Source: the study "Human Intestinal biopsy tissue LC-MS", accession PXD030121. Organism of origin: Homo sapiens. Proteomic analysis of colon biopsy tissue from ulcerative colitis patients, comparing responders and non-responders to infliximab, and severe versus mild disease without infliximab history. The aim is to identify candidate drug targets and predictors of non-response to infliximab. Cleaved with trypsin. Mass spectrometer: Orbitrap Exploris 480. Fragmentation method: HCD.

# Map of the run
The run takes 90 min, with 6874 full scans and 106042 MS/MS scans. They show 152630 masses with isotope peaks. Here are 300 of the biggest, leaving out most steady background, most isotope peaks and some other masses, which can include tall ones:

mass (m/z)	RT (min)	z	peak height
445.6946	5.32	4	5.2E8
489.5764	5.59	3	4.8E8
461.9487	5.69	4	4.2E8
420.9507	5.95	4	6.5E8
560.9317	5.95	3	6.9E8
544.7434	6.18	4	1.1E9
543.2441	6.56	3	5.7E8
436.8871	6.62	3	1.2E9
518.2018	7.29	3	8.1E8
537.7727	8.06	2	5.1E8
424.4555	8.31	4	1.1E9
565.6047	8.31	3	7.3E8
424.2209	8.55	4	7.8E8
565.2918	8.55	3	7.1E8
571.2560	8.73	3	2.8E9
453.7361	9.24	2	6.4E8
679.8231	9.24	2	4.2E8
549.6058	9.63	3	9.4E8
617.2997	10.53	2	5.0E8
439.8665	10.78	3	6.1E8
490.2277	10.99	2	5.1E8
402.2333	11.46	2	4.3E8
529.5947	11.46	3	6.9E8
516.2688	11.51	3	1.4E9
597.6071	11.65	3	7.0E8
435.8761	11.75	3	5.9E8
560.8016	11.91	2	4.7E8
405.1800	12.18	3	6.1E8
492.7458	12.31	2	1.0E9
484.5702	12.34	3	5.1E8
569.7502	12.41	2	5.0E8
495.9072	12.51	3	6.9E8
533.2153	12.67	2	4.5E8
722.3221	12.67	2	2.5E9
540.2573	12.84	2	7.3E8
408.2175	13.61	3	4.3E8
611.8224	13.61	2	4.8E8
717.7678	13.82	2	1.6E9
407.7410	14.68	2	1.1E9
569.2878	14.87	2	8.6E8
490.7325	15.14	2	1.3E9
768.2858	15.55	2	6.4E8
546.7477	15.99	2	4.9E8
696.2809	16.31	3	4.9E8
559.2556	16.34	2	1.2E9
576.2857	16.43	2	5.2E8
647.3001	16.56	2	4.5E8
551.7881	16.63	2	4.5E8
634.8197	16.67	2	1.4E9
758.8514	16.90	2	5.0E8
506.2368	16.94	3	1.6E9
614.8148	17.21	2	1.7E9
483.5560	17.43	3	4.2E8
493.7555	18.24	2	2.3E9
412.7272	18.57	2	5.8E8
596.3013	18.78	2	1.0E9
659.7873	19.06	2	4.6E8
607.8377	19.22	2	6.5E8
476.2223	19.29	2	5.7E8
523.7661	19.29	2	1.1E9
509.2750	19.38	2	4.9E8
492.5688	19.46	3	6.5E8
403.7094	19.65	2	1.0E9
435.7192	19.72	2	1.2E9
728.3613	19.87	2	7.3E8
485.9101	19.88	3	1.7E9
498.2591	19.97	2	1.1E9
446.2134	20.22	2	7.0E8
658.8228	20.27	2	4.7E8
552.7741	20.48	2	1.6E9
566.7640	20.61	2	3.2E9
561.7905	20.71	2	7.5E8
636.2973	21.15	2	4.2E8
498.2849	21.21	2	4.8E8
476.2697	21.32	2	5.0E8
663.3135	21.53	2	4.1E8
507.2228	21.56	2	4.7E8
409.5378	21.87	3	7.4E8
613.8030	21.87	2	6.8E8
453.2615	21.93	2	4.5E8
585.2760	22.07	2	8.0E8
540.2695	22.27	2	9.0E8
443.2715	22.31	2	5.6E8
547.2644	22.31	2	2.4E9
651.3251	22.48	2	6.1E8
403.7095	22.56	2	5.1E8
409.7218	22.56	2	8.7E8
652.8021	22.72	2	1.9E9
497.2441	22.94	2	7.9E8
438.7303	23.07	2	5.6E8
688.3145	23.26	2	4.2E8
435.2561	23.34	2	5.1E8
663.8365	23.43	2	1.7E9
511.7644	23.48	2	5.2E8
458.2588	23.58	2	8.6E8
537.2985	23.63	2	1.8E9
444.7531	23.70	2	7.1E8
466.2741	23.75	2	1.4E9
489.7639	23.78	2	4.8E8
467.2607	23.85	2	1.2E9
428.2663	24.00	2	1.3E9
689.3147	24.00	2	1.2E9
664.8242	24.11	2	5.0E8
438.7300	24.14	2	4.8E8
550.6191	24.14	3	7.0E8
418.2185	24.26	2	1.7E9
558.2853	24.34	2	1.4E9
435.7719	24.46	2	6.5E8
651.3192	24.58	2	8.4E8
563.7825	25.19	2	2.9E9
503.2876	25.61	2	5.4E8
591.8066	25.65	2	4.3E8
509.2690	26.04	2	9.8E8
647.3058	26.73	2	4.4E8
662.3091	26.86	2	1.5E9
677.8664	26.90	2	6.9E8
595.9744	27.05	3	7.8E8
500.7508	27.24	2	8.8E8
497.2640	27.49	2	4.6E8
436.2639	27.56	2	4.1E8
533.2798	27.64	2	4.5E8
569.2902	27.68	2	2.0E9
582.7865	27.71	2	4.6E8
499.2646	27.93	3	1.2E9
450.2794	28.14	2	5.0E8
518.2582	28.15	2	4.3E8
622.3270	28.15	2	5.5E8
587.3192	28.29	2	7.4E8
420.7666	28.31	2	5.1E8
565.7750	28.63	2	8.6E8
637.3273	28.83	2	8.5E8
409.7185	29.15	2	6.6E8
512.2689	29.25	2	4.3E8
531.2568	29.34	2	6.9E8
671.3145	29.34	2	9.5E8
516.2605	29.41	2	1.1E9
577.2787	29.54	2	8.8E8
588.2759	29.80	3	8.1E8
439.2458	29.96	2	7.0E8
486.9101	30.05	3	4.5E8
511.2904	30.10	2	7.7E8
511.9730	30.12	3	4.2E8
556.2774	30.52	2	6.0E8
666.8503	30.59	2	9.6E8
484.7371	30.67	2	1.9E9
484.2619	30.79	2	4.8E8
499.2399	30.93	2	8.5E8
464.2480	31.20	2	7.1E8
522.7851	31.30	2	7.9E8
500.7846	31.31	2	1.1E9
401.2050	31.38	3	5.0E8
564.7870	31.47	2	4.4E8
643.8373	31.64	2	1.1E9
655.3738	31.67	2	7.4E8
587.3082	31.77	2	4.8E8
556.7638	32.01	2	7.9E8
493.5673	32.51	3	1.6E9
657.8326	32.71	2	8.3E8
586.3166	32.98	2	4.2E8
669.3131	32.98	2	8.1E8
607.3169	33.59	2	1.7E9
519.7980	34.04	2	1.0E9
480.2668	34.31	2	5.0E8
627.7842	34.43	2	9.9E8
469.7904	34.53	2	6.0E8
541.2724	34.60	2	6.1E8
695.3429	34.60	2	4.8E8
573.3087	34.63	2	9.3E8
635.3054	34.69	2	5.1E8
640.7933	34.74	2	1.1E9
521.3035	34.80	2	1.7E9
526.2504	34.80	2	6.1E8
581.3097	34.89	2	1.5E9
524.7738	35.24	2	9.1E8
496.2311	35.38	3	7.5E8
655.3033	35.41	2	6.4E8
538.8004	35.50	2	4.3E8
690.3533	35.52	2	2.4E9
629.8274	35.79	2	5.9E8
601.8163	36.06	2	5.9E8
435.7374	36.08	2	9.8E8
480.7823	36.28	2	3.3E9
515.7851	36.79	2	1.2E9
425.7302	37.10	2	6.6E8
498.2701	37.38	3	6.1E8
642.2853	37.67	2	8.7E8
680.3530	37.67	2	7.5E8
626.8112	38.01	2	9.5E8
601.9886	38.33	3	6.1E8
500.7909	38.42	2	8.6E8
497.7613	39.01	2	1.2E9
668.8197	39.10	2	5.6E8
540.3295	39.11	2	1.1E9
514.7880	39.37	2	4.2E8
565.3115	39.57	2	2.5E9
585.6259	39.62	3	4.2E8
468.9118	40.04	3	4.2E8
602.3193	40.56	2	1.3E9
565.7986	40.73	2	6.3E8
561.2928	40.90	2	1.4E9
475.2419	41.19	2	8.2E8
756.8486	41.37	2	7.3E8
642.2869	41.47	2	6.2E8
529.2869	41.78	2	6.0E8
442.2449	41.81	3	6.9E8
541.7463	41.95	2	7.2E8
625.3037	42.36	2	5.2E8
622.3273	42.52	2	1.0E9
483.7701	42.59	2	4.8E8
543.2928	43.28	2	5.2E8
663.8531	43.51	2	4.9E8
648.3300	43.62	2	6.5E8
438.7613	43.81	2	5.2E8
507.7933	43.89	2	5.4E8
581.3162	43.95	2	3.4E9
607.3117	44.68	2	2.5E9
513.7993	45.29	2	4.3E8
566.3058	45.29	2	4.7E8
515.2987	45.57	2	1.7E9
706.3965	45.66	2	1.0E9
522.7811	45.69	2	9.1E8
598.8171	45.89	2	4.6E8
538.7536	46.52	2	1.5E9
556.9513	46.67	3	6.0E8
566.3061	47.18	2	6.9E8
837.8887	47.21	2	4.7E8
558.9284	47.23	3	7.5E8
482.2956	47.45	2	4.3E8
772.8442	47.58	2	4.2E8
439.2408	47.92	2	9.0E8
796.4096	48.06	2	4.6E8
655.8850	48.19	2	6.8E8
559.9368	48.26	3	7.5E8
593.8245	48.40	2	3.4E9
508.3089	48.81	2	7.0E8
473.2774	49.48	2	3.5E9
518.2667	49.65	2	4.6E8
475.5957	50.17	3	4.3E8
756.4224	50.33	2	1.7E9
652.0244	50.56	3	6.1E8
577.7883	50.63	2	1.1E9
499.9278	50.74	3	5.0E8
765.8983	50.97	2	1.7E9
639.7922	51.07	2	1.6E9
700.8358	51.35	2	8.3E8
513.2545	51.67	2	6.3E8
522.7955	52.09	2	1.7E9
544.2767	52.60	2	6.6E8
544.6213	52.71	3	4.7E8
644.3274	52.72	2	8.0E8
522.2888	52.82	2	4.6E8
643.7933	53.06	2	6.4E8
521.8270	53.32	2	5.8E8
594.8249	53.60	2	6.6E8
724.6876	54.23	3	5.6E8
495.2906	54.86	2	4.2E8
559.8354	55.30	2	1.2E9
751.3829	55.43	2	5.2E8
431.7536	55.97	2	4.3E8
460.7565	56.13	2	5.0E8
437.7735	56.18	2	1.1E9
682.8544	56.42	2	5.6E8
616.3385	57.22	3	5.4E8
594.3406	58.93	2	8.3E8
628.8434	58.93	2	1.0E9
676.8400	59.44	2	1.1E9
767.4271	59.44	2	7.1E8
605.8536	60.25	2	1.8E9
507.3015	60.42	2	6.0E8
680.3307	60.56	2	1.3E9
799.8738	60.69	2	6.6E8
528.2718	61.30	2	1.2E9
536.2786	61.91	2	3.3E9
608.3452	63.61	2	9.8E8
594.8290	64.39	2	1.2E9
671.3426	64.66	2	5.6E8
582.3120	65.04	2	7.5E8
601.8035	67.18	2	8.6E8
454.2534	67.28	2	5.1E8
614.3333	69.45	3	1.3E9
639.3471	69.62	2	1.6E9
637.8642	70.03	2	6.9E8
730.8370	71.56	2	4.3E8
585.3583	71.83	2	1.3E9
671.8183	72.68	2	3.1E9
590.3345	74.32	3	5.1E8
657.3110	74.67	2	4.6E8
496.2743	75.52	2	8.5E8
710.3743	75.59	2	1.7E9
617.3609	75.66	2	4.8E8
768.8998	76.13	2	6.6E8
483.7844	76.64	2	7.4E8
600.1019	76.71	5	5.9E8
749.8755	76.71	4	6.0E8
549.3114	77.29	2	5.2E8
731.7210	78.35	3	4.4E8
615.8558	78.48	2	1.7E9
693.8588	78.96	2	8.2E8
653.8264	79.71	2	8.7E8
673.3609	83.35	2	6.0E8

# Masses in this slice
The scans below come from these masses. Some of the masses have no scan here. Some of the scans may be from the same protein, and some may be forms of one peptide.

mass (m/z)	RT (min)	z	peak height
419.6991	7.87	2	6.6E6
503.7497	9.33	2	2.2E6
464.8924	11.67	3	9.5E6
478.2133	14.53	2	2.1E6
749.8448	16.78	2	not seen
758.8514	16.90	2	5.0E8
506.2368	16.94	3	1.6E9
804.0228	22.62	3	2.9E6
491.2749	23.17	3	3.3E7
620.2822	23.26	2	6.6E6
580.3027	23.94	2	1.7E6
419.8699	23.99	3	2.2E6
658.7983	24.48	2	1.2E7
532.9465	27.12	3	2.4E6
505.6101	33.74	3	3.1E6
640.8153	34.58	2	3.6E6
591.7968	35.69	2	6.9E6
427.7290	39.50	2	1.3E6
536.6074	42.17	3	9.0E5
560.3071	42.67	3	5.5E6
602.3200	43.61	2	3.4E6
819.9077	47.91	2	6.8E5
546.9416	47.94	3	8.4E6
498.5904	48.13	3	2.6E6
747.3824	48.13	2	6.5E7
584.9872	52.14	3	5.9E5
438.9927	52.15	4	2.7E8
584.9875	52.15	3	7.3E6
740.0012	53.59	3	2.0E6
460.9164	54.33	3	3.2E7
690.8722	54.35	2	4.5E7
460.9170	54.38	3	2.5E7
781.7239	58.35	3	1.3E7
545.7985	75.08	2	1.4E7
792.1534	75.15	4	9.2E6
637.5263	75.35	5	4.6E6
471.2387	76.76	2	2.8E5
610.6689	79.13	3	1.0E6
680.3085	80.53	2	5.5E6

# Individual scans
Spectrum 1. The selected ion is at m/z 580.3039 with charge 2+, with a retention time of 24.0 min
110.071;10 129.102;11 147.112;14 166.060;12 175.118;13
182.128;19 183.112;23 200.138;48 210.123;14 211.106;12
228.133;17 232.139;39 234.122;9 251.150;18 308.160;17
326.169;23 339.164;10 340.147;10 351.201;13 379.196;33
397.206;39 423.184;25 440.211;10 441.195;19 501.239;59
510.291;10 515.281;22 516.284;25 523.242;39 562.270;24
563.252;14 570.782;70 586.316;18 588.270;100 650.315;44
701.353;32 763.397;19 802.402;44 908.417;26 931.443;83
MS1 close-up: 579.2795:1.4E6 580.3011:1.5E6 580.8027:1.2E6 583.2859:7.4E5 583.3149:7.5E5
Matched peaks:
| m/z | ion |
|---|---|
| 129.10 | y1-H2O+ |
| 147.11 | y1+ |
| 308.16 | b3-H2O+ |
| 326.17 | b3+ |
| 379.20 | b4-H2O+ |
| 397.21 | b4+ |
| 510.29 | b5+ |
| 515.28 | y5-CH4SO+ |
| 586.32 | y6-CH4SO+ |
| 650.32 | y6+ |
| 763.40 | y7+ |
Candidates: {"[Glu->pyro-Glu]-EITALAPSTM[Oxidation]K": "toss-up, 40%"}

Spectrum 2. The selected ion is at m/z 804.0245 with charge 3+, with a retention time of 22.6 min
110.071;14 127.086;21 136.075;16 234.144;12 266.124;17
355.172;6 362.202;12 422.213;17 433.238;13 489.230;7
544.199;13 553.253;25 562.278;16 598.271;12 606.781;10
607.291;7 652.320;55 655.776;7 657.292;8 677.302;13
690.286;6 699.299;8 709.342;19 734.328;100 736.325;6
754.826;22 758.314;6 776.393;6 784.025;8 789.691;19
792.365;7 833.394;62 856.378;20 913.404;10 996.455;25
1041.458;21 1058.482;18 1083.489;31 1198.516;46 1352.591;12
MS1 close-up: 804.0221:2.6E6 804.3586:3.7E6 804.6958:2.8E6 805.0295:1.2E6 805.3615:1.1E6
Matched peaks:
| m/z | ion |
|---|---|
| 110.07 | imm(H) |
| 136.08 | imm(Y) |
| 234.14 | y2+ |
| 266.12 | b2+ |
| 355.17 | b7++ |
| 362.20 | y3+ |
| 422.21 | b4+ |
| 433.24 | y4+ |
| 553.25 | b5+ |
| 562.28 | y5+ |
| 598.27 | b11-NH3++ |
| 606.78 | b11++ |
| 652.32 | b6+ |
| 655.78 | b12-NH3++ |
| 677.30 | y6+ |
| 699.30 | b13-NH3++ |
| 709.34 | b7+ |
| 734.33 | y7+ |
| 833.39 | y8+ |
| 856.38 | b8+ |
| 913.40 | b9+ |
| 996.46 | y9+ |
| 1041.46 | b10+ |
| 1083.49 | y10+ |
| 1198.52 | y11+ |
| 1352.59 | y12-NH3+ |
Candidates: {"HQGVMVGM[Oxidation]GQK[Carbamyl]DSYVGDEAQSK": "very likely, 90%"}

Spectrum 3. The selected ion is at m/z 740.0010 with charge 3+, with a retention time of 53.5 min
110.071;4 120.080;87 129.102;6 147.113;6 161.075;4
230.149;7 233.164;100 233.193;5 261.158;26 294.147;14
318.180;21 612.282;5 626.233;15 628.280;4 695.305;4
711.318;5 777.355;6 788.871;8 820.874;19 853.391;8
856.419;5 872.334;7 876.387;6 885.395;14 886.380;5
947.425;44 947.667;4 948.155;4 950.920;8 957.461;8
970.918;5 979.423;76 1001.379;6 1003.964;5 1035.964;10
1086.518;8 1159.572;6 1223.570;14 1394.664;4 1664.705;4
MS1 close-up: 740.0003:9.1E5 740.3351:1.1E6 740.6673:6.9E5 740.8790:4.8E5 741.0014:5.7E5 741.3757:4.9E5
Matched peaks:
| m/z | ion |
|---|---|
| 110.07 | imm(H) |
| 120.08 | imm(F) |
| 129.10 | y1-H2O+ |
| 147.11 | y1+ |
| 230.15 | y2-CH4SO+ |
| 233.16 | a2+ |
| 261.16 | b2+ |
| 294.15 | y2+ |
| 318.18 | b3+ |
| 612.28 | y10++ |
| 777.36 | y13++ |
| 788.87 | y14-CH4SO++ |
| 820.87 | y14++ |
| 853.39 | y15-CH4SO++ |
| 856.42 | y7+ |
| 876.39 | y15-H2O++ |
| 885.40 | y15++ |
| 947.43 | y17-CH4SO++ |
| 950.92 | y16++ |
| 957.46 | y8+ |
| 970.92 | y17-NH3++ |
| 979.42 | y17++ |
| 1003.96 | y18-CH4SO++ |
| 1035.96 | y18++ |
| 1086.52 | y9+ |
| 1159.57 | y10-CH4SO+ |
| 1223.57 | y10+ |
Candidates: {"FLGMESC[Carbamidomethyl]GIHETTFNSIM[Oxidation]K": "near certain, 99%"}

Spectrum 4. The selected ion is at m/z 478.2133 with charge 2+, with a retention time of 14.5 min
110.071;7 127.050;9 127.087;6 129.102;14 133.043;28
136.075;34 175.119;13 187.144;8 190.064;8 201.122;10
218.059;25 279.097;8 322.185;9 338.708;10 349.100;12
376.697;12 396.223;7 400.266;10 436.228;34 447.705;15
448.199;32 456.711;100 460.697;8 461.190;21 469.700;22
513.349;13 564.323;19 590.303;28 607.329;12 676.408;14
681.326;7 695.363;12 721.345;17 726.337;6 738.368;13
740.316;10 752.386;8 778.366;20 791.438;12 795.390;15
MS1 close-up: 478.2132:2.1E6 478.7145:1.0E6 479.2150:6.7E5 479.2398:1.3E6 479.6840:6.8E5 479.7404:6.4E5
Matched peaks:
| m/z | ion |
|---|---|
| 133.04 | a1+ |
| 175.12 | y1+ |
| 190.06 | a2+ |
| 218.06 | b2+ |
| 322.19 | y2+ |
| 349.10 | b3+ |
| 436.23 | y3+ |
| 469.70 | precursor-NH3++ |
| 590.30 | y4-NH3+ |
| 607.33 | y4+ |
| 721.35 | y5-NH3+ |
| 738.37 | y5+ |
| 778.37 | y6-NH3+ |
| 795.39 | y6+ |
Candidates: {"C[Carbamidomethyl]GMK[Carbamyl]NFR": "very likely, 90%"}

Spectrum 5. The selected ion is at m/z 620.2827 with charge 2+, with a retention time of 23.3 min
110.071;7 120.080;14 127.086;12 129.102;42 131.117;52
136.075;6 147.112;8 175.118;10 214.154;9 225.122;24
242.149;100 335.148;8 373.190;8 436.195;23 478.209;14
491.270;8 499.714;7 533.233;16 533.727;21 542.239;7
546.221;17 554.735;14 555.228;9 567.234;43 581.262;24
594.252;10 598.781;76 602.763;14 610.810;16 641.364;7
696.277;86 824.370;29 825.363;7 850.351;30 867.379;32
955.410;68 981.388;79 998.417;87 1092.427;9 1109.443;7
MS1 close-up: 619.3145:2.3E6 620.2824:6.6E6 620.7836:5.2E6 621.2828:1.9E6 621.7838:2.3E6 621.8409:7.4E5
Matched peaks:
| m/z | ion |
|---|---|
| 175.12 | y1+ |
| 214.15 | a2+ |
| 225.12 | b2-NH3+ |
| 242.15 | b2+ |
| 335.15 | y2+ |
| 373.19 | b3+ |
| 436.20 | y3+ |
| 499.71 | y7++ |
| 533.23 | b8++ |
| 554.74 | y8-H2O++ |
| 555.23 | y8-NH3++ |
| 567.23 | y4+ |
| 696.28 | y5+ |
| 850.35 | y6-NH3+ |
| 867.38 | y6+ |
| 981.39 | y7-NH3+ |
| 998.42 | y7+ |
| 1109.44 | y8-NH3+ |
Candidates: {"LQMK[Carbamyl]EMTC[Carbamidomethyl]R": "very likely, 90%"}

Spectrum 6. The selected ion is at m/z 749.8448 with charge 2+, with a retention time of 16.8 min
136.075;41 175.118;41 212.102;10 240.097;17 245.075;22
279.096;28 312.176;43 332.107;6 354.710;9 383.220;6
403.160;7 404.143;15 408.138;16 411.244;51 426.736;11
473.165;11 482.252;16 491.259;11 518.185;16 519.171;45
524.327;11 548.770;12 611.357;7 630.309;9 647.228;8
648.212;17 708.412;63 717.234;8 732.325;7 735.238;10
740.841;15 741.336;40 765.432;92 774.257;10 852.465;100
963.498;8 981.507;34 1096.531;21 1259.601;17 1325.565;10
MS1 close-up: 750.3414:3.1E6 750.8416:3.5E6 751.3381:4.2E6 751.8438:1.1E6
Matched peaks:
| m/z | ion |
|---|---|
| 136.08 | imm(Y) |
| 175.12 | y1+ |
| 212.10 | a2+ |
| 240.10 | b2+ |
| 245.08 | int(DE) |
| 279.10 | int(YD) |
| 312.18 | y2+ |
| 332.11 | int(DES) |
| 354.71 | y6++ |
| 383.22 | y7++ |
| 403.16 | b3+ |
| 408.14 | int(YDE) |
| 411.24 | y3+ |
| 426.74 | y8++ |
| 482.25 | y9-H2O++ |
| 491.26 | y9++ |
| 518.19 | b4+ |
| 519.17 | int(E[Dehydrated]YDE) |
| 524.33 | y4+ |
| 548.77 | y10++ |
| 611.36 | y5+ |
| 647.23 | b5+ |
| 708.41 | y6+ |
| 717.23 | b6-NH3+ |
| 740.84 | precursor-H2O++ |
| 741.34 | precursor-NH3++ |
| 765.43 | y7+ |
| 774.26 | b7-NH3+ |
| 852.47 | y8+ |
| 963.50 | y9-H2O+ |
| 981.51 | y9+ |
| 1096.53 | y10+ |
| 1259.60 | y11+ |
Candidates: {"QE[Dehydrated]YDESGPSIVHR": "very likely, 90%"}

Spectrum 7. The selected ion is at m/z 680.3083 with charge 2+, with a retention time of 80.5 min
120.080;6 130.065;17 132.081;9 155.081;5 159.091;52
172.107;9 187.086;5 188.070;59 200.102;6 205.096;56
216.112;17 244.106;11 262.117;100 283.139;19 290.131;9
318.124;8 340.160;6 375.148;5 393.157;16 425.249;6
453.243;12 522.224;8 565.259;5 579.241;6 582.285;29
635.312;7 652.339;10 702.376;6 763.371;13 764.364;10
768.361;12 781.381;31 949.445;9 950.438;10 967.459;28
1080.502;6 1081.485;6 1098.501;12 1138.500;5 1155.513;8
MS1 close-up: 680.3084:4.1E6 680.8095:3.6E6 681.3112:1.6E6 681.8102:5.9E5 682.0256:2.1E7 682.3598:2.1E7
Matched peaks:
| m/z | ion |
|---|---|
| 155.08 | int(PG) |
| 159.09 | imm(W) |
| 172.11 | a2+ |
| 187.09 | y1-H2O+ |
| 200.10 | b2+ |
| 205.10 | y1+ |
| 244.11 | y2-H2O+ |
| 262.12 | y2+ |
| 283.14 | int(PGQ) |
| 290.13 | int(WM-CO) |
| 318.12 | int(WM) |
| 340.16 | int(PGQG) |
| 375.15 | y3-H2O+ |
| 393.16 | y3+ |
| 453.24 | int(PGQGL) |
| 522.22 | b6-NH3+ |
| 579.24 | y4+ |
| 582.29 | int(PGQGLE) |
| 635.31 | b7-NH3+ |
| 652.34 | b7+ |
| 763.37 | b8-H2O+ |
| 781.38 | b8+ |
| 949.45 | b9-H2O+ |
| 950.44 | b9-NH3+ |
| 967.46 | b9+ |
| 1098.50 | b10+ |
| 1138.50 | b11-NH3+ |
| 1155.51 | b11+ |
Candidates: {"QAPGQGLEWMGW": "near certain, 99%"}

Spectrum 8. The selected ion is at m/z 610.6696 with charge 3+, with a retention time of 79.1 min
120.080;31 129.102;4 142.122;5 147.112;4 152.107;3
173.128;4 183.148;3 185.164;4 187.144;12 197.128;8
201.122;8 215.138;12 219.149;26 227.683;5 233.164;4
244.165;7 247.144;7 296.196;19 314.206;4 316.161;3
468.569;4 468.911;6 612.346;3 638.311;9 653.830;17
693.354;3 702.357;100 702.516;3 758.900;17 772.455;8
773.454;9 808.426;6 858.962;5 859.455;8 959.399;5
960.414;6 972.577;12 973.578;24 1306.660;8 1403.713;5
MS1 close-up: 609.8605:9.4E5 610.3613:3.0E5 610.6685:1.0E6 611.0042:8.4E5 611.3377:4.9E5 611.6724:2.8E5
Matched peaks:
| m/z | ion |
|---|---|
| 129.10 | y1-H2O+ |
| 147.11 | y1+ |
| 173.13 | int(TV-CO) |
| 187.14 | a2+ |
| 197.13 | b2-H2O+ |
| 201.12 | int(TV) |
| 215.14 | b2+ |
| 296.20 | b3-H2O+ |
| 314.21 | b3+ |
| 653.83 | y12++ |
| 693.35 | y13-H2O++ |
| 702.36 | y13++ |
| 758.90 | y14++ |
| 808.43 | y15++ |
| 858.96 | y16++ |
| 1306.66 | y12+ |
| 1403.71 | y13+ |
Candidates: {"LTVLPPELGNLDLTGQK plus a sodium ion in place of a proton (+21.982 Da), site not determined": "toss-up, 40%"}

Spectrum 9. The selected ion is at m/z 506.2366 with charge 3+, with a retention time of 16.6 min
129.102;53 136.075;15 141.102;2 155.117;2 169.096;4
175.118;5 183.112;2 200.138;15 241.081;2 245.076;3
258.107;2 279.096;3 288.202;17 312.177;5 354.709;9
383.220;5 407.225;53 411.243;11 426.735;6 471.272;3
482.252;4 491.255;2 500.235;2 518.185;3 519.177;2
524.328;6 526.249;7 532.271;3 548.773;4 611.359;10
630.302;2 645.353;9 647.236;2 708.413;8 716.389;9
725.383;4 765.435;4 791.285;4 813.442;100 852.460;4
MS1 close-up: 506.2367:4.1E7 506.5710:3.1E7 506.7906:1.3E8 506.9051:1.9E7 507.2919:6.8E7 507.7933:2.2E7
Against scan 6, the neutral mass is about 18.01 Da heavier. Shared peaks include that scan's y6+, y6++, y7+, y7++, y8+, y8++, y9++ and y10++. Shifted by that mass: scan 6's b2+ to 258.11.
Matched peaks:
| m/z | ion |
|---|---|
| 136.08 | imm(Y) |
| 175.12 | y1+ |
| 241.08 | b2-NH3+ |
| 258.11 | b2+ |
| 312.18 | y2+ |
| 354.71 | y6++ |
| 383.22 | y7++ |
| 411.24 | y3+ |
| 426.74 | y8++ |
| 482.25 | y9-H2O++ |
| 491.26 | y9++ |
| 500.24 | precursor-H2O+++ |
| 518.19 | b4-H2O+ |
| 524.33 | y4+ |
| 548.77 | y10++ |
| 611.36 | y5+ |
| 630.30 | y11++ |
| 708.41 | y6+ |
| 765.44 | y7+ |
| 791.29 | b7-H2O+ |
| 852.46 | y8+ |
Candidates: {"QEYDESGPSIVHR": "near certain, 99%"}
Likely also present: AKPALEDLR, charge 2, m/z 506.79; its peaks: b2+ 200.14, y2+ 288.20, y4+ 532.27, y5+ 645.35, y6+ 716.39, b7+ 725.38, y7+ 813.44

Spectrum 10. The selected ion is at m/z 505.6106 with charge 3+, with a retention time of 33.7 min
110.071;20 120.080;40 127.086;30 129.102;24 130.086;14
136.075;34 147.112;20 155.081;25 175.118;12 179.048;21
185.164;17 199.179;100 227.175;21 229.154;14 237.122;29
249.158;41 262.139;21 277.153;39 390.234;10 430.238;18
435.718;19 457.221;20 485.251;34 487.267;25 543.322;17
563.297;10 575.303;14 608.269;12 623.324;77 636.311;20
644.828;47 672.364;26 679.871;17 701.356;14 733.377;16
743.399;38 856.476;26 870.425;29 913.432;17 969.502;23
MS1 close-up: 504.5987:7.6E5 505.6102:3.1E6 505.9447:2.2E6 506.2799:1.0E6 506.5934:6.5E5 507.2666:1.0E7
Matched peaks: no assignments
Candidates: none found

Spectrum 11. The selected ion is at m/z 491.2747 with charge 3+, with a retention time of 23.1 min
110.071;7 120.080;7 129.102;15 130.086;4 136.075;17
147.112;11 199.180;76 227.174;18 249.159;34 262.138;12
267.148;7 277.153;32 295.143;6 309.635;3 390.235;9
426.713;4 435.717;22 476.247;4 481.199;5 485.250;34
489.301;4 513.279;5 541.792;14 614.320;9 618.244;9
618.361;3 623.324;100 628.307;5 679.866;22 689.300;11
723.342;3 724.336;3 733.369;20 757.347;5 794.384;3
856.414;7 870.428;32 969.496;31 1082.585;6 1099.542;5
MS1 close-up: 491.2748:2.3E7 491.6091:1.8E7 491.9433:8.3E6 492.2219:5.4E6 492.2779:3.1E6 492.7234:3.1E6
Matched peaks:
| m/z | ion |
|---|---|
| 110.07 | imm(H) |
| 129.10 | y1-H2O+ |
| 130.09 | y1-NH3+ |
| 136.08 | imm(Y) |
| 147.11 | y1+ |
| 199.18 | a2+ |
| 227.17 | b2+ |
| 249.16 | int(IY-CO) |
| 262.14 | y2+ |
| 277.15 | int(IY) |
| 390.24 | b3+ |
| 426.71 | y7-H2O++ |
| 435.72 | y7++ |
| 476.25 | y8-H2O++ |
| 481.20 | int(VHDE) |
| 485.25 | y8++ |
| 489.30 | y4+ |
| 513.28 | int(YIVH) |
| 541.79 | b9++ |
| 614.32 | y10-H2O++ |
| 623.32 | y10++ |
| 679.87 | y11++ |
| 733.37 | y6+ |
| 870.43 | y7+ |
| 969.50 | y8+ |
| 1082.59 | b9+ |
Candidates: {"IIYIVHDEVKDK": "near certain, 99%"}

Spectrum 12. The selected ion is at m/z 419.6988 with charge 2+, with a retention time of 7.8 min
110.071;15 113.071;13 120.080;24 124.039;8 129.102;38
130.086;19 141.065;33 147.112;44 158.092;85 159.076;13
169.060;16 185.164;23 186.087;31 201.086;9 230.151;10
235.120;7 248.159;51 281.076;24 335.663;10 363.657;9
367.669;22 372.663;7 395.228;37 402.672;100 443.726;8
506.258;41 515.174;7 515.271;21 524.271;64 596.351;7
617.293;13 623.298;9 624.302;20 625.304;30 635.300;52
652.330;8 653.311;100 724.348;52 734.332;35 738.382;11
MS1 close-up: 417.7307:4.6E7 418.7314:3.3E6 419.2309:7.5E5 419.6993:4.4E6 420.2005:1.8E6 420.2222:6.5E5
Matched peaks:
| m/z | ion |
|---|---|
| 120.08 | imm(F) |
| 129.10 | y1-H2O+ |
| 130.09 | y1-NH3+ |
| 147.11 | y1+ |
| 158.09 | a2+ |
| 169.06 | b2-NH3+ |
| 186.09 | b2+ |
| 201.09 | int(AE) |
| 230.15 | y2-H2O+ |
| 248.16 | y2+ |
| 395.23 | y3+ |
| 506.26 | y4-H2O+ |
| 524.27 | y4+ |
| 635.30 | y5-H2O+ |
| 653.31 | y5+ |
| 724.35 | y6+ |
Candidates: {"NAEEFTK": "near certain, 99%"}

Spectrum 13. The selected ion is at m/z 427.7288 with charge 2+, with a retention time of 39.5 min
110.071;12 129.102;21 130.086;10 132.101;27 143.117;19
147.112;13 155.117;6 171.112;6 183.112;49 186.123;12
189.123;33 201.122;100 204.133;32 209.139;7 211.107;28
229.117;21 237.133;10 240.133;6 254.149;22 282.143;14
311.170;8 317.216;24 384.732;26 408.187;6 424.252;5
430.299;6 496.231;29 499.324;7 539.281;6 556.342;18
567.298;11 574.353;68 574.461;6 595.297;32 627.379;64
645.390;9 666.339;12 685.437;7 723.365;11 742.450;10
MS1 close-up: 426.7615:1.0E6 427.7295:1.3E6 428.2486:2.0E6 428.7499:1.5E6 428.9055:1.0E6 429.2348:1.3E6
Matched peaks:
| m/z | ion |
|---|---|
| 110.07 | imm(H) |
| 132.10 | y1+ |
| 171.11 | y2-H2O+ |
| 189.12 | y2+ |
| 209.14 | a2+ |
| 237.13 | b2+ |
| 496.23 | b5+ |
| 595.30 | b6+ |
| 666.34 | b7+ |
| 723.37 | b8+ |
Candidates: {"HVGMAVAGL": "near certain, 99%"}

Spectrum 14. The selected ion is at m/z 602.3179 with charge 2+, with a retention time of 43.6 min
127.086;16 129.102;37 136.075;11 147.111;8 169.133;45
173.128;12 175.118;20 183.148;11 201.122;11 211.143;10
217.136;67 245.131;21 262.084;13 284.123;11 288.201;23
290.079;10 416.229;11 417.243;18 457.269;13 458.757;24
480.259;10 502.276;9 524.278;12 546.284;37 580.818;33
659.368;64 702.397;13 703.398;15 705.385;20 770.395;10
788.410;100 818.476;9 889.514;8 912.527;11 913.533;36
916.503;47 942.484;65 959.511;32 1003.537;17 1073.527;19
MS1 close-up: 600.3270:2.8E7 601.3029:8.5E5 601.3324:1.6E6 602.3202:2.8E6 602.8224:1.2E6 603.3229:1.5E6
Matched peaks:
| m/z | ion |
|---|---|
| 175.12 | y1+ |
| 217.14 | a2+ |
| 245.13 | b2+ |
| 288.20 | y2+ |
| 416.23 | b3+ |
| 417.24 | y3+ |
| 480.26 | y7++ |
| 546.28 | y4+ |
| 659.37 | y5+ |
| 770.40 | y6-H2O+ |
| 788.41 | y6+ |
| 942.48 | y7-NH3+ |
| 959.51 | y7+ |
| 1073.53 | y8-NH3+ |
Candidates: {"LMK[Carbamyl]ELEEIR": "very likely, 85%"}

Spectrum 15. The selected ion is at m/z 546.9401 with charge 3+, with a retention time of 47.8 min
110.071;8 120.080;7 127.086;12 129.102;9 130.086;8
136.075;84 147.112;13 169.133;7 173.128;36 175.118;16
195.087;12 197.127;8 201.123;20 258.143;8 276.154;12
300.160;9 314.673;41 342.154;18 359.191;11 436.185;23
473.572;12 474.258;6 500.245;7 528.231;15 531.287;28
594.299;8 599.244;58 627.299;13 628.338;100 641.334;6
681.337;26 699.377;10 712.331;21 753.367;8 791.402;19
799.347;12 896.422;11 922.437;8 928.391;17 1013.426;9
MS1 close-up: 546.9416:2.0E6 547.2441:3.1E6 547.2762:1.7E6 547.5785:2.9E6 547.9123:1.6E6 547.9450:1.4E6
Matched peaks:
| m/z | ion |
|---|---|
| 136.08 | imm(Y) |
| 173.13 | a2+ |
| 175.12 | y1+ |
| 201.12 | b2+ |
| 258.14 | int(LSG) |
| 314.67 | y6++ |
| 531.29 | y5+ |
| 628.34 | y6+ |
| 791.40 | y7+ |
| 922.44 | y8+ |
Candidates: {"TVLSGGTTMYPGIADR": "very likely, 90%"}

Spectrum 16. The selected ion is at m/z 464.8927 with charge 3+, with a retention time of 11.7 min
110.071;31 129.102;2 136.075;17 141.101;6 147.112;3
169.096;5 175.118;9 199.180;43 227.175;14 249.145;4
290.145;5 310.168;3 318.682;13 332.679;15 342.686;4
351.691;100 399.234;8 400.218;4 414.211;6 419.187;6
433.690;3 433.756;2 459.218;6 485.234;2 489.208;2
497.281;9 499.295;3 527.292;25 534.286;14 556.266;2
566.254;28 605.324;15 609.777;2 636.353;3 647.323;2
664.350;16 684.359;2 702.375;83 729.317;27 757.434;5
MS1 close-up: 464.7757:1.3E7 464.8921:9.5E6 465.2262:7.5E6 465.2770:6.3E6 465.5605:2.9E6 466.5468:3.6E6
Matched peaks:
| m/z | ion |
|---|---|
| 110.07 | imm(H) |
| 136.08 | imm(Y) |
| 175.12 | y1+ |
| 290.15 | y2+ |
| 332.68 | b5++ |
| 399.23 | b3+ |
| 414.21 | b6++ |
| 419.19 | y3+ |
| 433.69 | y6++ |
| 459.22 | precursor-NH3+++ |
| 489.21 | y7-NH3++ |
| 499.30 | a4+ |
| 527.29 | b4+ |
| 566.25 | y4+ |
| 609.78 | b9++ |
| 636.35 | a5+ |
| 647.32 | b5-NH3+ |
| 664.35 | b5+ |
| 729.32 | y5+ |
Candidates: {"RIEQHYFEDR": "near certain, 99%"}

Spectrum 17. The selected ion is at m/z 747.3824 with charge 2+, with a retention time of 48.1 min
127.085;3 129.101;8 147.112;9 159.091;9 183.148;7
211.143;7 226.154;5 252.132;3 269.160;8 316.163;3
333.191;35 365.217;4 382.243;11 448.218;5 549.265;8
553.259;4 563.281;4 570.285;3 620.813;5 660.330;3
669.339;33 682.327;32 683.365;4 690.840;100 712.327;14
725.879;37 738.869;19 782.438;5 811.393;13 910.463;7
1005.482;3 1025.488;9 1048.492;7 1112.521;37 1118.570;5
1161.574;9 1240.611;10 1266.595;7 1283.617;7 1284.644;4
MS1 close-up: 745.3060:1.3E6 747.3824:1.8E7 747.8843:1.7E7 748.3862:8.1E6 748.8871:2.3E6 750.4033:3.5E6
Matched peaks:
| m/z | ion |
|---|---|
| 129.10 | y1-H2O+ |
| 147.11 | y1+ |
| 159.09 | imm(W) |
| 183.15 | a2+ |
| 211.14 | b2+ |
| 269.16 | int(PK[Carbamyl]) |
| 316.16 | y2-NH3+ |
| 333.19 | y2+ |
| 365.22 | b3-NH3+ |
| 382.24 | b3+ |
| 448.22 | y3+ |
| 549.27 | y4+ |
| 570.29 | int(PK[Carbamyl]SDV) |
| 682.33 | y11-NH3++ |
| 683.37 | b6+ |
| 690.84 | y11++ |
| 712.33 | y5+ |
| 738.87 | precursor-NH3++ |
| 782.44 | b7+ |
| 811.39 | y6+ |
| 910.46 | y7+ |
| 1025.49 | y8+ |
| 1112.52 | y9+ |
| 1161.57 | b10+ |
| 1266.60 | y10-NH3+ |
| 1283.62 | y10+ |
Candidates: {"IPK[Carbamyl]SDVVYTDWK": "very likely, 90%"}

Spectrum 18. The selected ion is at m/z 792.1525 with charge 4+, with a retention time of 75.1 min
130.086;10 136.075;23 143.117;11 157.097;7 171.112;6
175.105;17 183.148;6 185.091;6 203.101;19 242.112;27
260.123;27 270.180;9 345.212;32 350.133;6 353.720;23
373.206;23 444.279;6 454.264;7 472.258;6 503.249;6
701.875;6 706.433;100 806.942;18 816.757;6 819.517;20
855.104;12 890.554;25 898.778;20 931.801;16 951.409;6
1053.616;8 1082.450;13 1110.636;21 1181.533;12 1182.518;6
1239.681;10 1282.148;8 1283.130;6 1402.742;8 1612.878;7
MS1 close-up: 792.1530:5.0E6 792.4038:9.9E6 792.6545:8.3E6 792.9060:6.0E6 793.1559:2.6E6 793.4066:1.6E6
Matched peaks:
| m/z | ion |
|---|---|
| 136.08 | imm(Y) |
| 143.12 | int(GI-CO) |
| 157.10 | int(GV) |
| 171.11 | int(GI) |
| 175.11 | a2+ |
| 185.09 | b2-H2O+ |
| 203.10 | b2+ |
| 242.11 | b3-H2O+ |
| 260.12 | b3+ |
| 270.18 | int(GIV) |
| 345.21 | a4+ |
| 350.13 | int(YEG) |
| 353.72 | y6++ |
| 373.21 | b4+ |
| 454.26 | b5-H2O+ |
| 503.25 | int(PIYE) |
| 701.88 | y12++ |
| 706.43 | y6+ |
| 806.94 | y14++ |
| 816.76 | y23+++ |
| 819.52 | y7+ |
| 855.10 | y24+++ |
| 890.55 | y8+ |
| 931.80 | y26+++ |
| 1053.62 | y9+ |
| 1110.64 | y10+ |
| 1239.68 | y11+ |
| 1282.15 | y24++ |
| 1402.74 | y12+ |
| 1612.88 | y14+ |
Candidates: {"TTGIVMDSGDGVT[Dehydrated]HTVPIYEGYALPHAILR": "long shot, 10%", "TTGIVMDSGDGVTHT[Dehydrated]VPIYEGYALPHAILR": "long shot, 10%", "TTGIVMDSGD[Dehydrated]GVTHTVPIYEGYALPHAILR": "long shot, 5%", "TTGIVMD[Dehydrated]SGDGVTHTVPIYEGYALPHAILR": "long shot, 5%"}
Too few site-determining ions to place the modification firmly.

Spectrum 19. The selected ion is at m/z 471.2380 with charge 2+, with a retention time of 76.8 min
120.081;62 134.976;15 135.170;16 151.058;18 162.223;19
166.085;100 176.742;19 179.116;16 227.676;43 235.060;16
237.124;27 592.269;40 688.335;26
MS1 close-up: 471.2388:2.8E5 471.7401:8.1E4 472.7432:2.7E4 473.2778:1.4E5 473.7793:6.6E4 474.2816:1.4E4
Matched peaks:
| m/z | ion |
|---|---|
| 120.08 | imm(F) |
| 166.09 | y1+ |
| 237.12 | y2+ |
| 592.27 | b5+ |
| 688.34 | b6-NH3+ |
Candidates: {"NYSNLLAF": "likely, 75%"}

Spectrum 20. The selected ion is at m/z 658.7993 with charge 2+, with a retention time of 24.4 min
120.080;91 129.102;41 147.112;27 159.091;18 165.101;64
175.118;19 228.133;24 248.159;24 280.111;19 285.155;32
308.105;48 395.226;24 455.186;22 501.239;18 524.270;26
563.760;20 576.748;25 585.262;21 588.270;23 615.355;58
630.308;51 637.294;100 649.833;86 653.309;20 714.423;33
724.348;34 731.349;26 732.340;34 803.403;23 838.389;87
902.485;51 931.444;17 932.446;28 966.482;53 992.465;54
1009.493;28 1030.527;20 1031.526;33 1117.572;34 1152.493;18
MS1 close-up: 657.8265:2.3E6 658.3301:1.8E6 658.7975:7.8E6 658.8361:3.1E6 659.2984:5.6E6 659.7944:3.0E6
Compared with scan 12, this peptide measures about 478.20 Da heavier. The peaks in common include that scan's y1+, y2+, y3+, y4+, y5+ and y6+.
Matched peaks:
| m/z | ion |
|---|---|
| 120.08 | imm(F) |
| 129.10 | y1-H2O+ |
| 147.11 | y1+ |
| 248.16 | y2+ |
| 280.11 | a2+ |
| 308.11 | b2+ |
| 395.23 | y3+ |
| 524.27 | y4+ |
| 585.26 | y9++ |
| 653.31 | y5+ |
| 724.35 | y6+ |
| 838.39 | y7+ |
| 992.47 | y8-NH3+ |
| 1009.49 | y8+ |
Candidates: {"FC[Carbamidomethyl]K[Carbamyl]NAEEFTK": "very likely, 90%"}

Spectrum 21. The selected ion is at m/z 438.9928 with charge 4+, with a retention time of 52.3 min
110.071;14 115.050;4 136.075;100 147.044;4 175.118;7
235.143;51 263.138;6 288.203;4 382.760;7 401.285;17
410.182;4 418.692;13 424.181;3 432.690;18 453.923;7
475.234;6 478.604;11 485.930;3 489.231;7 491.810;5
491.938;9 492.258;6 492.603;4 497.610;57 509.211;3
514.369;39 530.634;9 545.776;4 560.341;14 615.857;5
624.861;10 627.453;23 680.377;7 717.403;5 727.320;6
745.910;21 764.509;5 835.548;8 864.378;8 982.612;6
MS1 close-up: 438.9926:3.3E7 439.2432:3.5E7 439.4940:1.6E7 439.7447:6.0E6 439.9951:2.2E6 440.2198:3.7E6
Matched peaks:
| m/z | ion |
|---|---|
| 110.07 | imm(H) |
| 115.05 | int(GG) |
| 136.08 | imm(Y) |
| 175.12 | y1+ |
| 235.14 | a2+ |
| 263.14 | b2+ |
| 288.20 | y2+ |
| 382.76 | y6++ |
| 401.29 | y3+ |
| 478.60 | y12+++ |
| 491.81 | y8++ |
| 497.61 | y13+++ |
| 514.37 | y4+ |
| 530.63 | y14+++ |
| 560.34 | y9++ |
| 615.86 | y10-H2O++ |
| 624.86 | y10++ |
| 627.45 | y5+ |
| 680.38 | y11-NH3++ |
| 717.40 | y12++ |
| 745.91 | y13++ |
| 764.51 | y6+ |
| 835.55 | y7+ |
| 982.61 | y8+ |
Candidates: {"YVGGQEHFAHLLILR": "near certain, 99%"}

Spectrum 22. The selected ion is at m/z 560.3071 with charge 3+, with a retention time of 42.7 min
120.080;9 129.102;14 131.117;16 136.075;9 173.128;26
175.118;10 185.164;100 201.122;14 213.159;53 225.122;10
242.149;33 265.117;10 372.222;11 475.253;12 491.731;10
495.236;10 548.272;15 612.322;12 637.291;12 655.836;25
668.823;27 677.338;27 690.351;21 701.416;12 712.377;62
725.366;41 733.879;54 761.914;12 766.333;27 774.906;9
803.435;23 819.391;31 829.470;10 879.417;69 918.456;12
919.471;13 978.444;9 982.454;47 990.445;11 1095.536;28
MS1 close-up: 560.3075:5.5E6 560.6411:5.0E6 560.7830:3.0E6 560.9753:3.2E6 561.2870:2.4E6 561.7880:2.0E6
Matched peaks:
| m/z | ion |
|---|---|
| 136.08 | imm(Y) |
| 173.13 | int(LS-CO) |
| 175.12 | y1+ |
| 185.16 | a2+ |
| 201.12 | int(LS) |
| 213.16 | b2+ |
| 372.22 | int(LSK[Carbamyl]) |
| 491.73 | y8++ |
| 548.27 | y9++ |
| 668.82 | y11-NH3++ |
| 677.34 | y11++ |
| 690.35 | y6+ |
| 725.37 | y12-NH3++ |
| 733.88 | y12++ |
| 774.91 | y13-NH3++ |
| 819.39 | y7+ |
| 982.45 | y8+ |
| 1095.54 | y9+ |
Candidates: {"LVLSK[Carbamyl]LYEEGSNKR": "toss-up, 50%", "[Carbamyl]-LVLSKLYEEGSNKR": "long shot, 10%"}
Too few site-determining ions to place the modification firmly.

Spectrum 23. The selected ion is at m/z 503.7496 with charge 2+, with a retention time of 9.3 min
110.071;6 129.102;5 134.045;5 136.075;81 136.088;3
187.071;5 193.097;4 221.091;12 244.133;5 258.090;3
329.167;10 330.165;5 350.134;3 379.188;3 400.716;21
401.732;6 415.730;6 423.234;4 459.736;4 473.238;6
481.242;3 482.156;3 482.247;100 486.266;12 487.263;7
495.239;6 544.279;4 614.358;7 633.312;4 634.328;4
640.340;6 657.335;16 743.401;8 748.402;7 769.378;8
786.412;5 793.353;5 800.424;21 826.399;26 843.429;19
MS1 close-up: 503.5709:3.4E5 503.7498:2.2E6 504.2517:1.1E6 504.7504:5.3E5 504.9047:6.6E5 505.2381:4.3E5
Matched peaks:
| m/z | ion |
|---|---|
| 134.05 | y1+ |
| 136.08 | imm(Y) |
| 187.07 | int(GE) |
| 193.10 | a2+ |
| 221.09 | b2+ |
| 330.17 | y3+ |
| 350.13 | b3+ |
| 379.19 | b6-NH3++ |
| 486.27 | y4+ |
| 495.24 | precursor-NH3++ |
| 640.34 | y5-NH3+ |
| 769.38 | y6-NH3+ |
| 786.41 | y6+ |
| 826.40 | y7-NH3+ |
| 843.43 | y7+ |
Candidates: {"YGEK[Carbamyl]RPVD": "very likely, 85%"}

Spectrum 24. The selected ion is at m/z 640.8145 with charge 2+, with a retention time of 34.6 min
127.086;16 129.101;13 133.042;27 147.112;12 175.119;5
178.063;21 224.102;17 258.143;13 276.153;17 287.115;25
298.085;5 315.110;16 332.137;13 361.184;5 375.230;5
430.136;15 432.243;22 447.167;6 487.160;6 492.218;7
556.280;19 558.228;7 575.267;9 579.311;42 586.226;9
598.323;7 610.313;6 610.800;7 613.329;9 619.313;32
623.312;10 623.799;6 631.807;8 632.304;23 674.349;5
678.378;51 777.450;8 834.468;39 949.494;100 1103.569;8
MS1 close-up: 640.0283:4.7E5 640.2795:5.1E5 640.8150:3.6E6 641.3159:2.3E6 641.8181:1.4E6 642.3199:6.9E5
Matched peaks:
| m/z | ion |
|---|---|
| 129.10 | y1-H2O+ |
| 133.04 | a1+ |
| 147.11 | y1+ |
| 258.14 | y2-H2O+ |
| 276.15 | y2+ |
| 315.11 | b2-NH3+ |
| 332.14 | b2+ |
| 430.14 | b3-NH3+ |
| 432.24 | y4+ |
| 447.17 | b3+ |
| 487.16 | b4-NH3+ |
| 579.31 | y5+ |
| 586.23 | b5-NH3+ |
| 631.81 | precursor-H2O++ |
| 632.30 | precursor-NH3++ |
| 678.38 | y6+ |
| 777.45 | y7+ |
| 834.47 | y8+ |
| 949.49 | y9+ |
| 1103.57 | y10-NH3+ |
Candidates: {"C[Carbamidomethyl]K[Carbamyl]DGVVFGVEK": "very likely, 90%"}

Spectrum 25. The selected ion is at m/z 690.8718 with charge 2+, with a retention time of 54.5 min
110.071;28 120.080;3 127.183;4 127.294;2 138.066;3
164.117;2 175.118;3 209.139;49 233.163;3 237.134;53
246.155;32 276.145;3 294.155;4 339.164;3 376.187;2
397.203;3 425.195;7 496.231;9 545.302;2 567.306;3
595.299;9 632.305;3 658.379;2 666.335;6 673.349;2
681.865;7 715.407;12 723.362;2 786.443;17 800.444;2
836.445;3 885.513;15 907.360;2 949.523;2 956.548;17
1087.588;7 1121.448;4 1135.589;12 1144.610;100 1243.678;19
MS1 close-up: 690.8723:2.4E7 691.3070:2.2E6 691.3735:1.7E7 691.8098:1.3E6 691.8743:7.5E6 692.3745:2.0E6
Relative to scan 13, the neutral mass is about 526.29 Da heavier. Recurring here: scan 13's b2+, b5+, b6+, b7+ and b8+. Moved by the same mass: scan 13's y1+ to 658.38 (y6+ here), y2+ to 715.41 (y7+ here).
Matched peaks:
| m/z | ion |
|---|---|
| 110.07 | imm(H) |
| 175.12 | y1+ |
| 209.14 | a2+ |
| 237.13 | b2+ |
| 246.16 | y2+ |
| 276.15 | b3-H2O+ |
| 294.16 | b3+ |
| 397.20 | a4+ |
| 425.20 | b4+ |
| 496.23 | b5+ |
| 545.30 | y5+ |
| 567.31 | a6+ |
| 595.30 | b6+ |
| 658.38 | y6+ |
| 666.34 | b7+ |
| 681.87 | precursor-H2O++ |
| 715.41 | y7+ |
| 723.36 | b8+ |
| 786.44 | y8+ |
| 836.45 | b9+ |
| 885.51 | y9+ |
| 949.52 | b10+ |
| 956.55 | y10+ |
| 1087.59 | y11+ |
| 1135.59 | b12+ |
| 1144.61 | y12+ |
| 1243.68 | y13+ |
Candidates: {"HVGMAVAGLLADAR": "near certain, 99%"}

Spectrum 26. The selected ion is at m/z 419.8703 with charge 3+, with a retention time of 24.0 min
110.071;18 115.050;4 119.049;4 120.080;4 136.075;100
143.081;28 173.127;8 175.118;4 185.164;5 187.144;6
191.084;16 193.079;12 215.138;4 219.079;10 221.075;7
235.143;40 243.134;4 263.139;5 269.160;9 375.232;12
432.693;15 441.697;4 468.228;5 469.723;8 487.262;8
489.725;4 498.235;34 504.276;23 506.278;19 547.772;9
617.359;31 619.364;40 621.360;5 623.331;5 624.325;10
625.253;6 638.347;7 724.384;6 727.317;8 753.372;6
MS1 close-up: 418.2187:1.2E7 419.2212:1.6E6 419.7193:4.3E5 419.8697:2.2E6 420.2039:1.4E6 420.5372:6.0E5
Relative to scan 21, the neutral mass is about 495.35 Da lighter. Shared peaks include that scan's b2+. Moved by the same mass, divided by the ion's charge: that scan's y6+ to 269.16 (y2+ here), y8+ to 487.26 (y4+ here), y12++ to 469.72 (y8++ here), y13++ to 498.24 (y9++ here).
Matched peaks:
| m/z | ion |
|---|---|
| 110.07 | imm(H) |
| 115.05 | int(GG) |
| 120.08 | imm(F) |
| 136.08 | imm(Y) |
| 235.14 | a2+ |
| 263.14 | b2+ |
| 269.16 | y2+ |
| 469.72 | y8++ |
| 487.26 | y4+ |
| 489.73 | y9-NH3++ |
| 498.24 | y9++ |
| 547.77 | y10++ |
| 624.33 | y5+ |
| 753.37 | y6+ |
Candidates: {"YVGGQEHFAHL": "near certain, 99%"}

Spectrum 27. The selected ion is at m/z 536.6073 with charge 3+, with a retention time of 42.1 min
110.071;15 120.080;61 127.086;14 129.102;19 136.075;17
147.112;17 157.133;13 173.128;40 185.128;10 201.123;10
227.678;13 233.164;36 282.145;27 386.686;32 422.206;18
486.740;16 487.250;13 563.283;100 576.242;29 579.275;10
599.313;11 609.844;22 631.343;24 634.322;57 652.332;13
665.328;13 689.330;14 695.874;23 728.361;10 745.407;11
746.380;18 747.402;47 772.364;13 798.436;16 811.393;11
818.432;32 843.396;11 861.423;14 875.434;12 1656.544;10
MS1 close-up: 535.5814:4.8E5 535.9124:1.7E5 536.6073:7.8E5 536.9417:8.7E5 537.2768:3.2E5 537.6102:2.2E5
Matched peaks:
| m/z | ion |
|---|---|
| 129.10 | y1-H2O+ |
| 147.11 | y1+ |
| 157.13 | int(AL-CO) |
| 185.13 | int(AL) |
| 282.15 | y5++ |
| 386.69 | b6-H2O++ |
| 422.21 | b7-H2O++ |
| 563.28 | y5+ |
| 576.24 | b4+ |
| 634.32 | y6+ |
| 689.33 | b5+ |
| 747.40 | y7+ |
| 772.36 | b6-H2O+ |
| 818.43 | y8+ |
| 843.40 | b7-H2O+ |
Candidates: {"M[Oxidation]QK[Carbamyl]EITALAPSTMK": "toss-up, 50%", "[Carbamyl]-M[Oxidation]QKEITALAPSTMK": "long shot, 35%"}
Too few site-determining ions to place the modification firmly.

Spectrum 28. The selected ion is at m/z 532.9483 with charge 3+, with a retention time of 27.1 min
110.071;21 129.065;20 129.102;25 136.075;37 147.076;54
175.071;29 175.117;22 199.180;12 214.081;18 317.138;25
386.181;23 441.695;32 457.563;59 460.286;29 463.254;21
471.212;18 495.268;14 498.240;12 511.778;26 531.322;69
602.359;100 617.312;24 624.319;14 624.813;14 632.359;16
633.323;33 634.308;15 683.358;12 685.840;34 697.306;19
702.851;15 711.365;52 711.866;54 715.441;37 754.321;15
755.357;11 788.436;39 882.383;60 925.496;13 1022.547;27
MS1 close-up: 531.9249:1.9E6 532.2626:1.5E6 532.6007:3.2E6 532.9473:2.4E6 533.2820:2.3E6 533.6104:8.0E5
Matched peaks:
| m/z | ion |
|---|---|
| 175.12 | y1+ |
| 317.14 | b2+ |
| 441.70 | b8++ |
| 460.29 | y4+ |
| 471.21 | b4+ |
| 498.24 | b9++ |
| 531.32 | y5+ |
| 602.36 | y6+ |
| 697.31 | b6+ |
| 702.85 | b14-H2O++ |
| 715.44 | y7+ |
| 754.32 | b7+ |
| 882.38 | b8+ |
Candidates: {"C[Carbamidomethyl]RPGPEGQLAATALR": "very likely, 90%"}

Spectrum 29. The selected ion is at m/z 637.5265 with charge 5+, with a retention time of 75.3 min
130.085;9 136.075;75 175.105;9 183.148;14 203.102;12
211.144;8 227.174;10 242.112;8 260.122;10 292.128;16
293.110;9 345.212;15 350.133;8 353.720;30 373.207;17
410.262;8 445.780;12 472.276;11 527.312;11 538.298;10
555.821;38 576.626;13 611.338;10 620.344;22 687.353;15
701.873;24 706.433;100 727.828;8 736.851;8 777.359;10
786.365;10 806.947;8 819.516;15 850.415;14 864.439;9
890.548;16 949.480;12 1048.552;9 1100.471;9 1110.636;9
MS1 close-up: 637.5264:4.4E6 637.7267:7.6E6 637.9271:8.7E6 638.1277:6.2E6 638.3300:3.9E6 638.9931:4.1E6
Matched peaks:
| m/z | ion |
|---|---|
| 136.08 | imm(Y) |
| 175.11 | a2+ |
| 183.15 | int(PI-CO) |
| 203.10 | b2+ |
| 211.14 | int(PI) |
| 242.11 | b3-H2O+ |
| 260.12 | b3+ |
| 292.13 | int(GYA) |
| 293.11 | int(YE) |
| 345.21 | a4+ |
| 350.13 | int(YEG) |
| 353.72 | y6++ |
| 373.21 | b4+ |
| 410.26 | y7++ |
| 445.78 | y8++ |
| 472.28 | b5+ |
| 527.31 | y9++ |
| 538.30 | y14+++ |
| 555.82 | y10++ |
| 611.34 | y11-H2O++ |
| 620.34 | y11++ |
| 701.87 | y12++ |
| 706.43 | y6+ |
| 727.83 | b15-H2O++ |
| 777.36 | b16-H2O++ |
| 786.37 | b16++ |
| 806.95 | y14++ |
| 819.52 | y7+ |
| 890.55 | y8+ |
| 1110.64 | y10+ |
Candidates: {"TTGIVMDSGDGVTHTVPIYEGYALPHAILR": "very likely, 90%"}
Likely also present: LLVVYPWTQR, charge 2, m/z 637.86; its peaks: b2+ 227.17, y5+ 687.35, y6+ 850.42, y7+ 949.48, y8+ 1048.55

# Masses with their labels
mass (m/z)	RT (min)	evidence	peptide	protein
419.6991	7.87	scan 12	NAEEFTK	UBE2L3 (or a close relative)
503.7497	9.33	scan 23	YGEK[Carbamyl]RPVD	UBE2L3 (or a close relative)
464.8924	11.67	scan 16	RIEQHYFEDR	MTX2
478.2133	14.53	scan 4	C[Carbamidomethyl]GMK[Carbamyl]NFR	UBE2L3
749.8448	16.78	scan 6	QE[Dehydrated]YDESGPSIVHR	ACTG1 (or a close relative)
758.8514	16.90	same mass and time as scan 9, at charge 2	QEYDESGPSIVHR	ACTG1 (or a close relative)
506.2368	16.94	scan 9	QEYDESGPSIVHR	ACTG1 (or a close relative)
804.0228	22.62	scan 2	HQGVMVGM[Oxidation]GQK[Carbamyl]DSYVGDEAQSK	ACTG1 (or a close relative)
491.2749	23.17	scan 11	IIYIVHDEVKDK	PSMA3
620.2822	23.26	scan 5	LQMK[Carbamyl]EMTC[Carbamidomethyl]R	PSMA3
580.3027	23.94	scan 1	[Glu->pyro-Glu]-EITALAPSTM[Oxidation]K (only a guess)	ACTG1 (or a close relative), if the peptide is right
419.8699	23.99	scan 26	YVGGQEHFAHL	ORM1
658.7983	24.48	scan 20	FC[Carbamidomethyl]K[Carbamyl]NAEEFTK	UBE2L3 (or a close relative)
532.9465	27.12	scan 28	C[Carbamidomethyl]RPGPEGQLAATALR	ARHGEF1
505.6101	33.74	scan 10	unlabelled	-
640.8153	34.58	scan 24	C[Carbamidomethyl]K[Carbamyl]DGVVFGVEK	PSMA3
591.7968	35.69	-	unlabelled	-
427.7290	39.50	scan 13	HVGMAVAGL	PSMA3
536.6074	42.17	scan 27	M[Oxidation]QK[Carbamyl]EITALAPSTMK (site uncertain)	ACTG1 (or a close relative)
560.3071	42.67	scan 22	LVLSK[Carbamyl]LYEEGSNKR (only a guess)	PSMA3, if the peptide is right
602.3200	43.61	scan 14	LMK[Carbamyl]ELEEIR	UBE2L3 (or a close relative)
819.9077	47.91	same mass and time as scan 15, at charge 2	TVLSGGTTMYPGIADR	ACTG1 (or a close relative)
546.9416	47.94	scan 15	TVLSGGTTMYPGIADR	ACTG1 (or a close relative)
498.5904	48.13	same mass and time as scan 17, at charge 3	IPK[Carbamyl]SDVVYTDWK	ORM1
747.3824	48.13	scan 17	IPK[Carbamyl]SDVVYTDWK	ORM1
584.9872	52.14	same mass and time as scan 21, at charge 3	YVGGQEHFAHLLILR	ORM1
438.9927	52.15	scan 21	YVGGQEHFAHLLILR	ORM1
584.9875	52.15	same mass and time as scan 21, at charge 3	YVGGQEHFAHLLILR	ORM1
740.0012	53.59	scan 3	FLGMESC[Carbamidomethyl]GIHETTFNSIM[Oxidation]K	ACTG1 (or a close relative)
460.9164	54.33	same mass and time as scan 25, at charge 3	HVGMAVAGLLADAR	PSMA3
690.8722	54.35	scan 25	HVGMAVAGLLADAR	PSMA3
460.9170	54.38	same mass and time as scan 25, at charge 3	HVGMAVAGLLADAR	PSMA3
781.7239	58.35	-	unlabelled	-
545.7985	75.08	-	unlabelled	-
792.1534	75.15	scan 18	TTGIVMDSGDGVT[Dehydrated]HTVPIYEGYALPHAILR (only a guess)	ACTG1 (or a close relative), if the peptide is right
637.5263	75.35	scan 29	TTGIVMDSGDGVTHTVPIYEGYALPHAILR	ACTG1 (or a close relative)
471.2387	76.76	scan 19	NYSNLLAF (uncertain)	MTX2, if the peptide is right
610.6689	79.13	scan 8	LTVLPPELGNLDLTGQK + a sodium ion in place of a proton (+21.982 Da) (site open) (only a guess)	RSU1, if the peptide is right
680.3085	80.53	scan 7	QAPGQGLEWMGW	IGHV1-18 (or a close relative)

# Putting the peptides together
- Scans 2, 3, 6, 9, 15, 27 and 29: 6 peptides of Actin, cytoplasmic 2 (ACTG1, P63261). These scans cover residues 40-61, 148-177, 266-284, 297-326 and 360-372 of its 375 residues. Each could also come from a close relative. Scans 1 and 18 may belong here too.
- Scans 4, 12, 14, 20 and 23: 5 peptides of Ubiquitin-conjugating enzyme E2 L3 (UBE2L3, P68036). These scans cover residues 7-15, 17-23, 136-145 and 147-154 of its 154 residues. 4 of the peptides could also come from a close relative.
- Scans 5, 11, 13, 24 and 25: 5 peptides of Proteasome subunit alpha type-3 (PSMA3, P25788). These scans cover residues 42-52, 73-86, 180-188 and 197-208 of its 255 residues. Scan 22 may belong here too.
- Scans 17, 21 and 26: 3 peptides of Alpha-1-acid glycoprotein 1 (ORM1, P02763). These scans cover residues 109-123 and 168-179 of its 201 residues.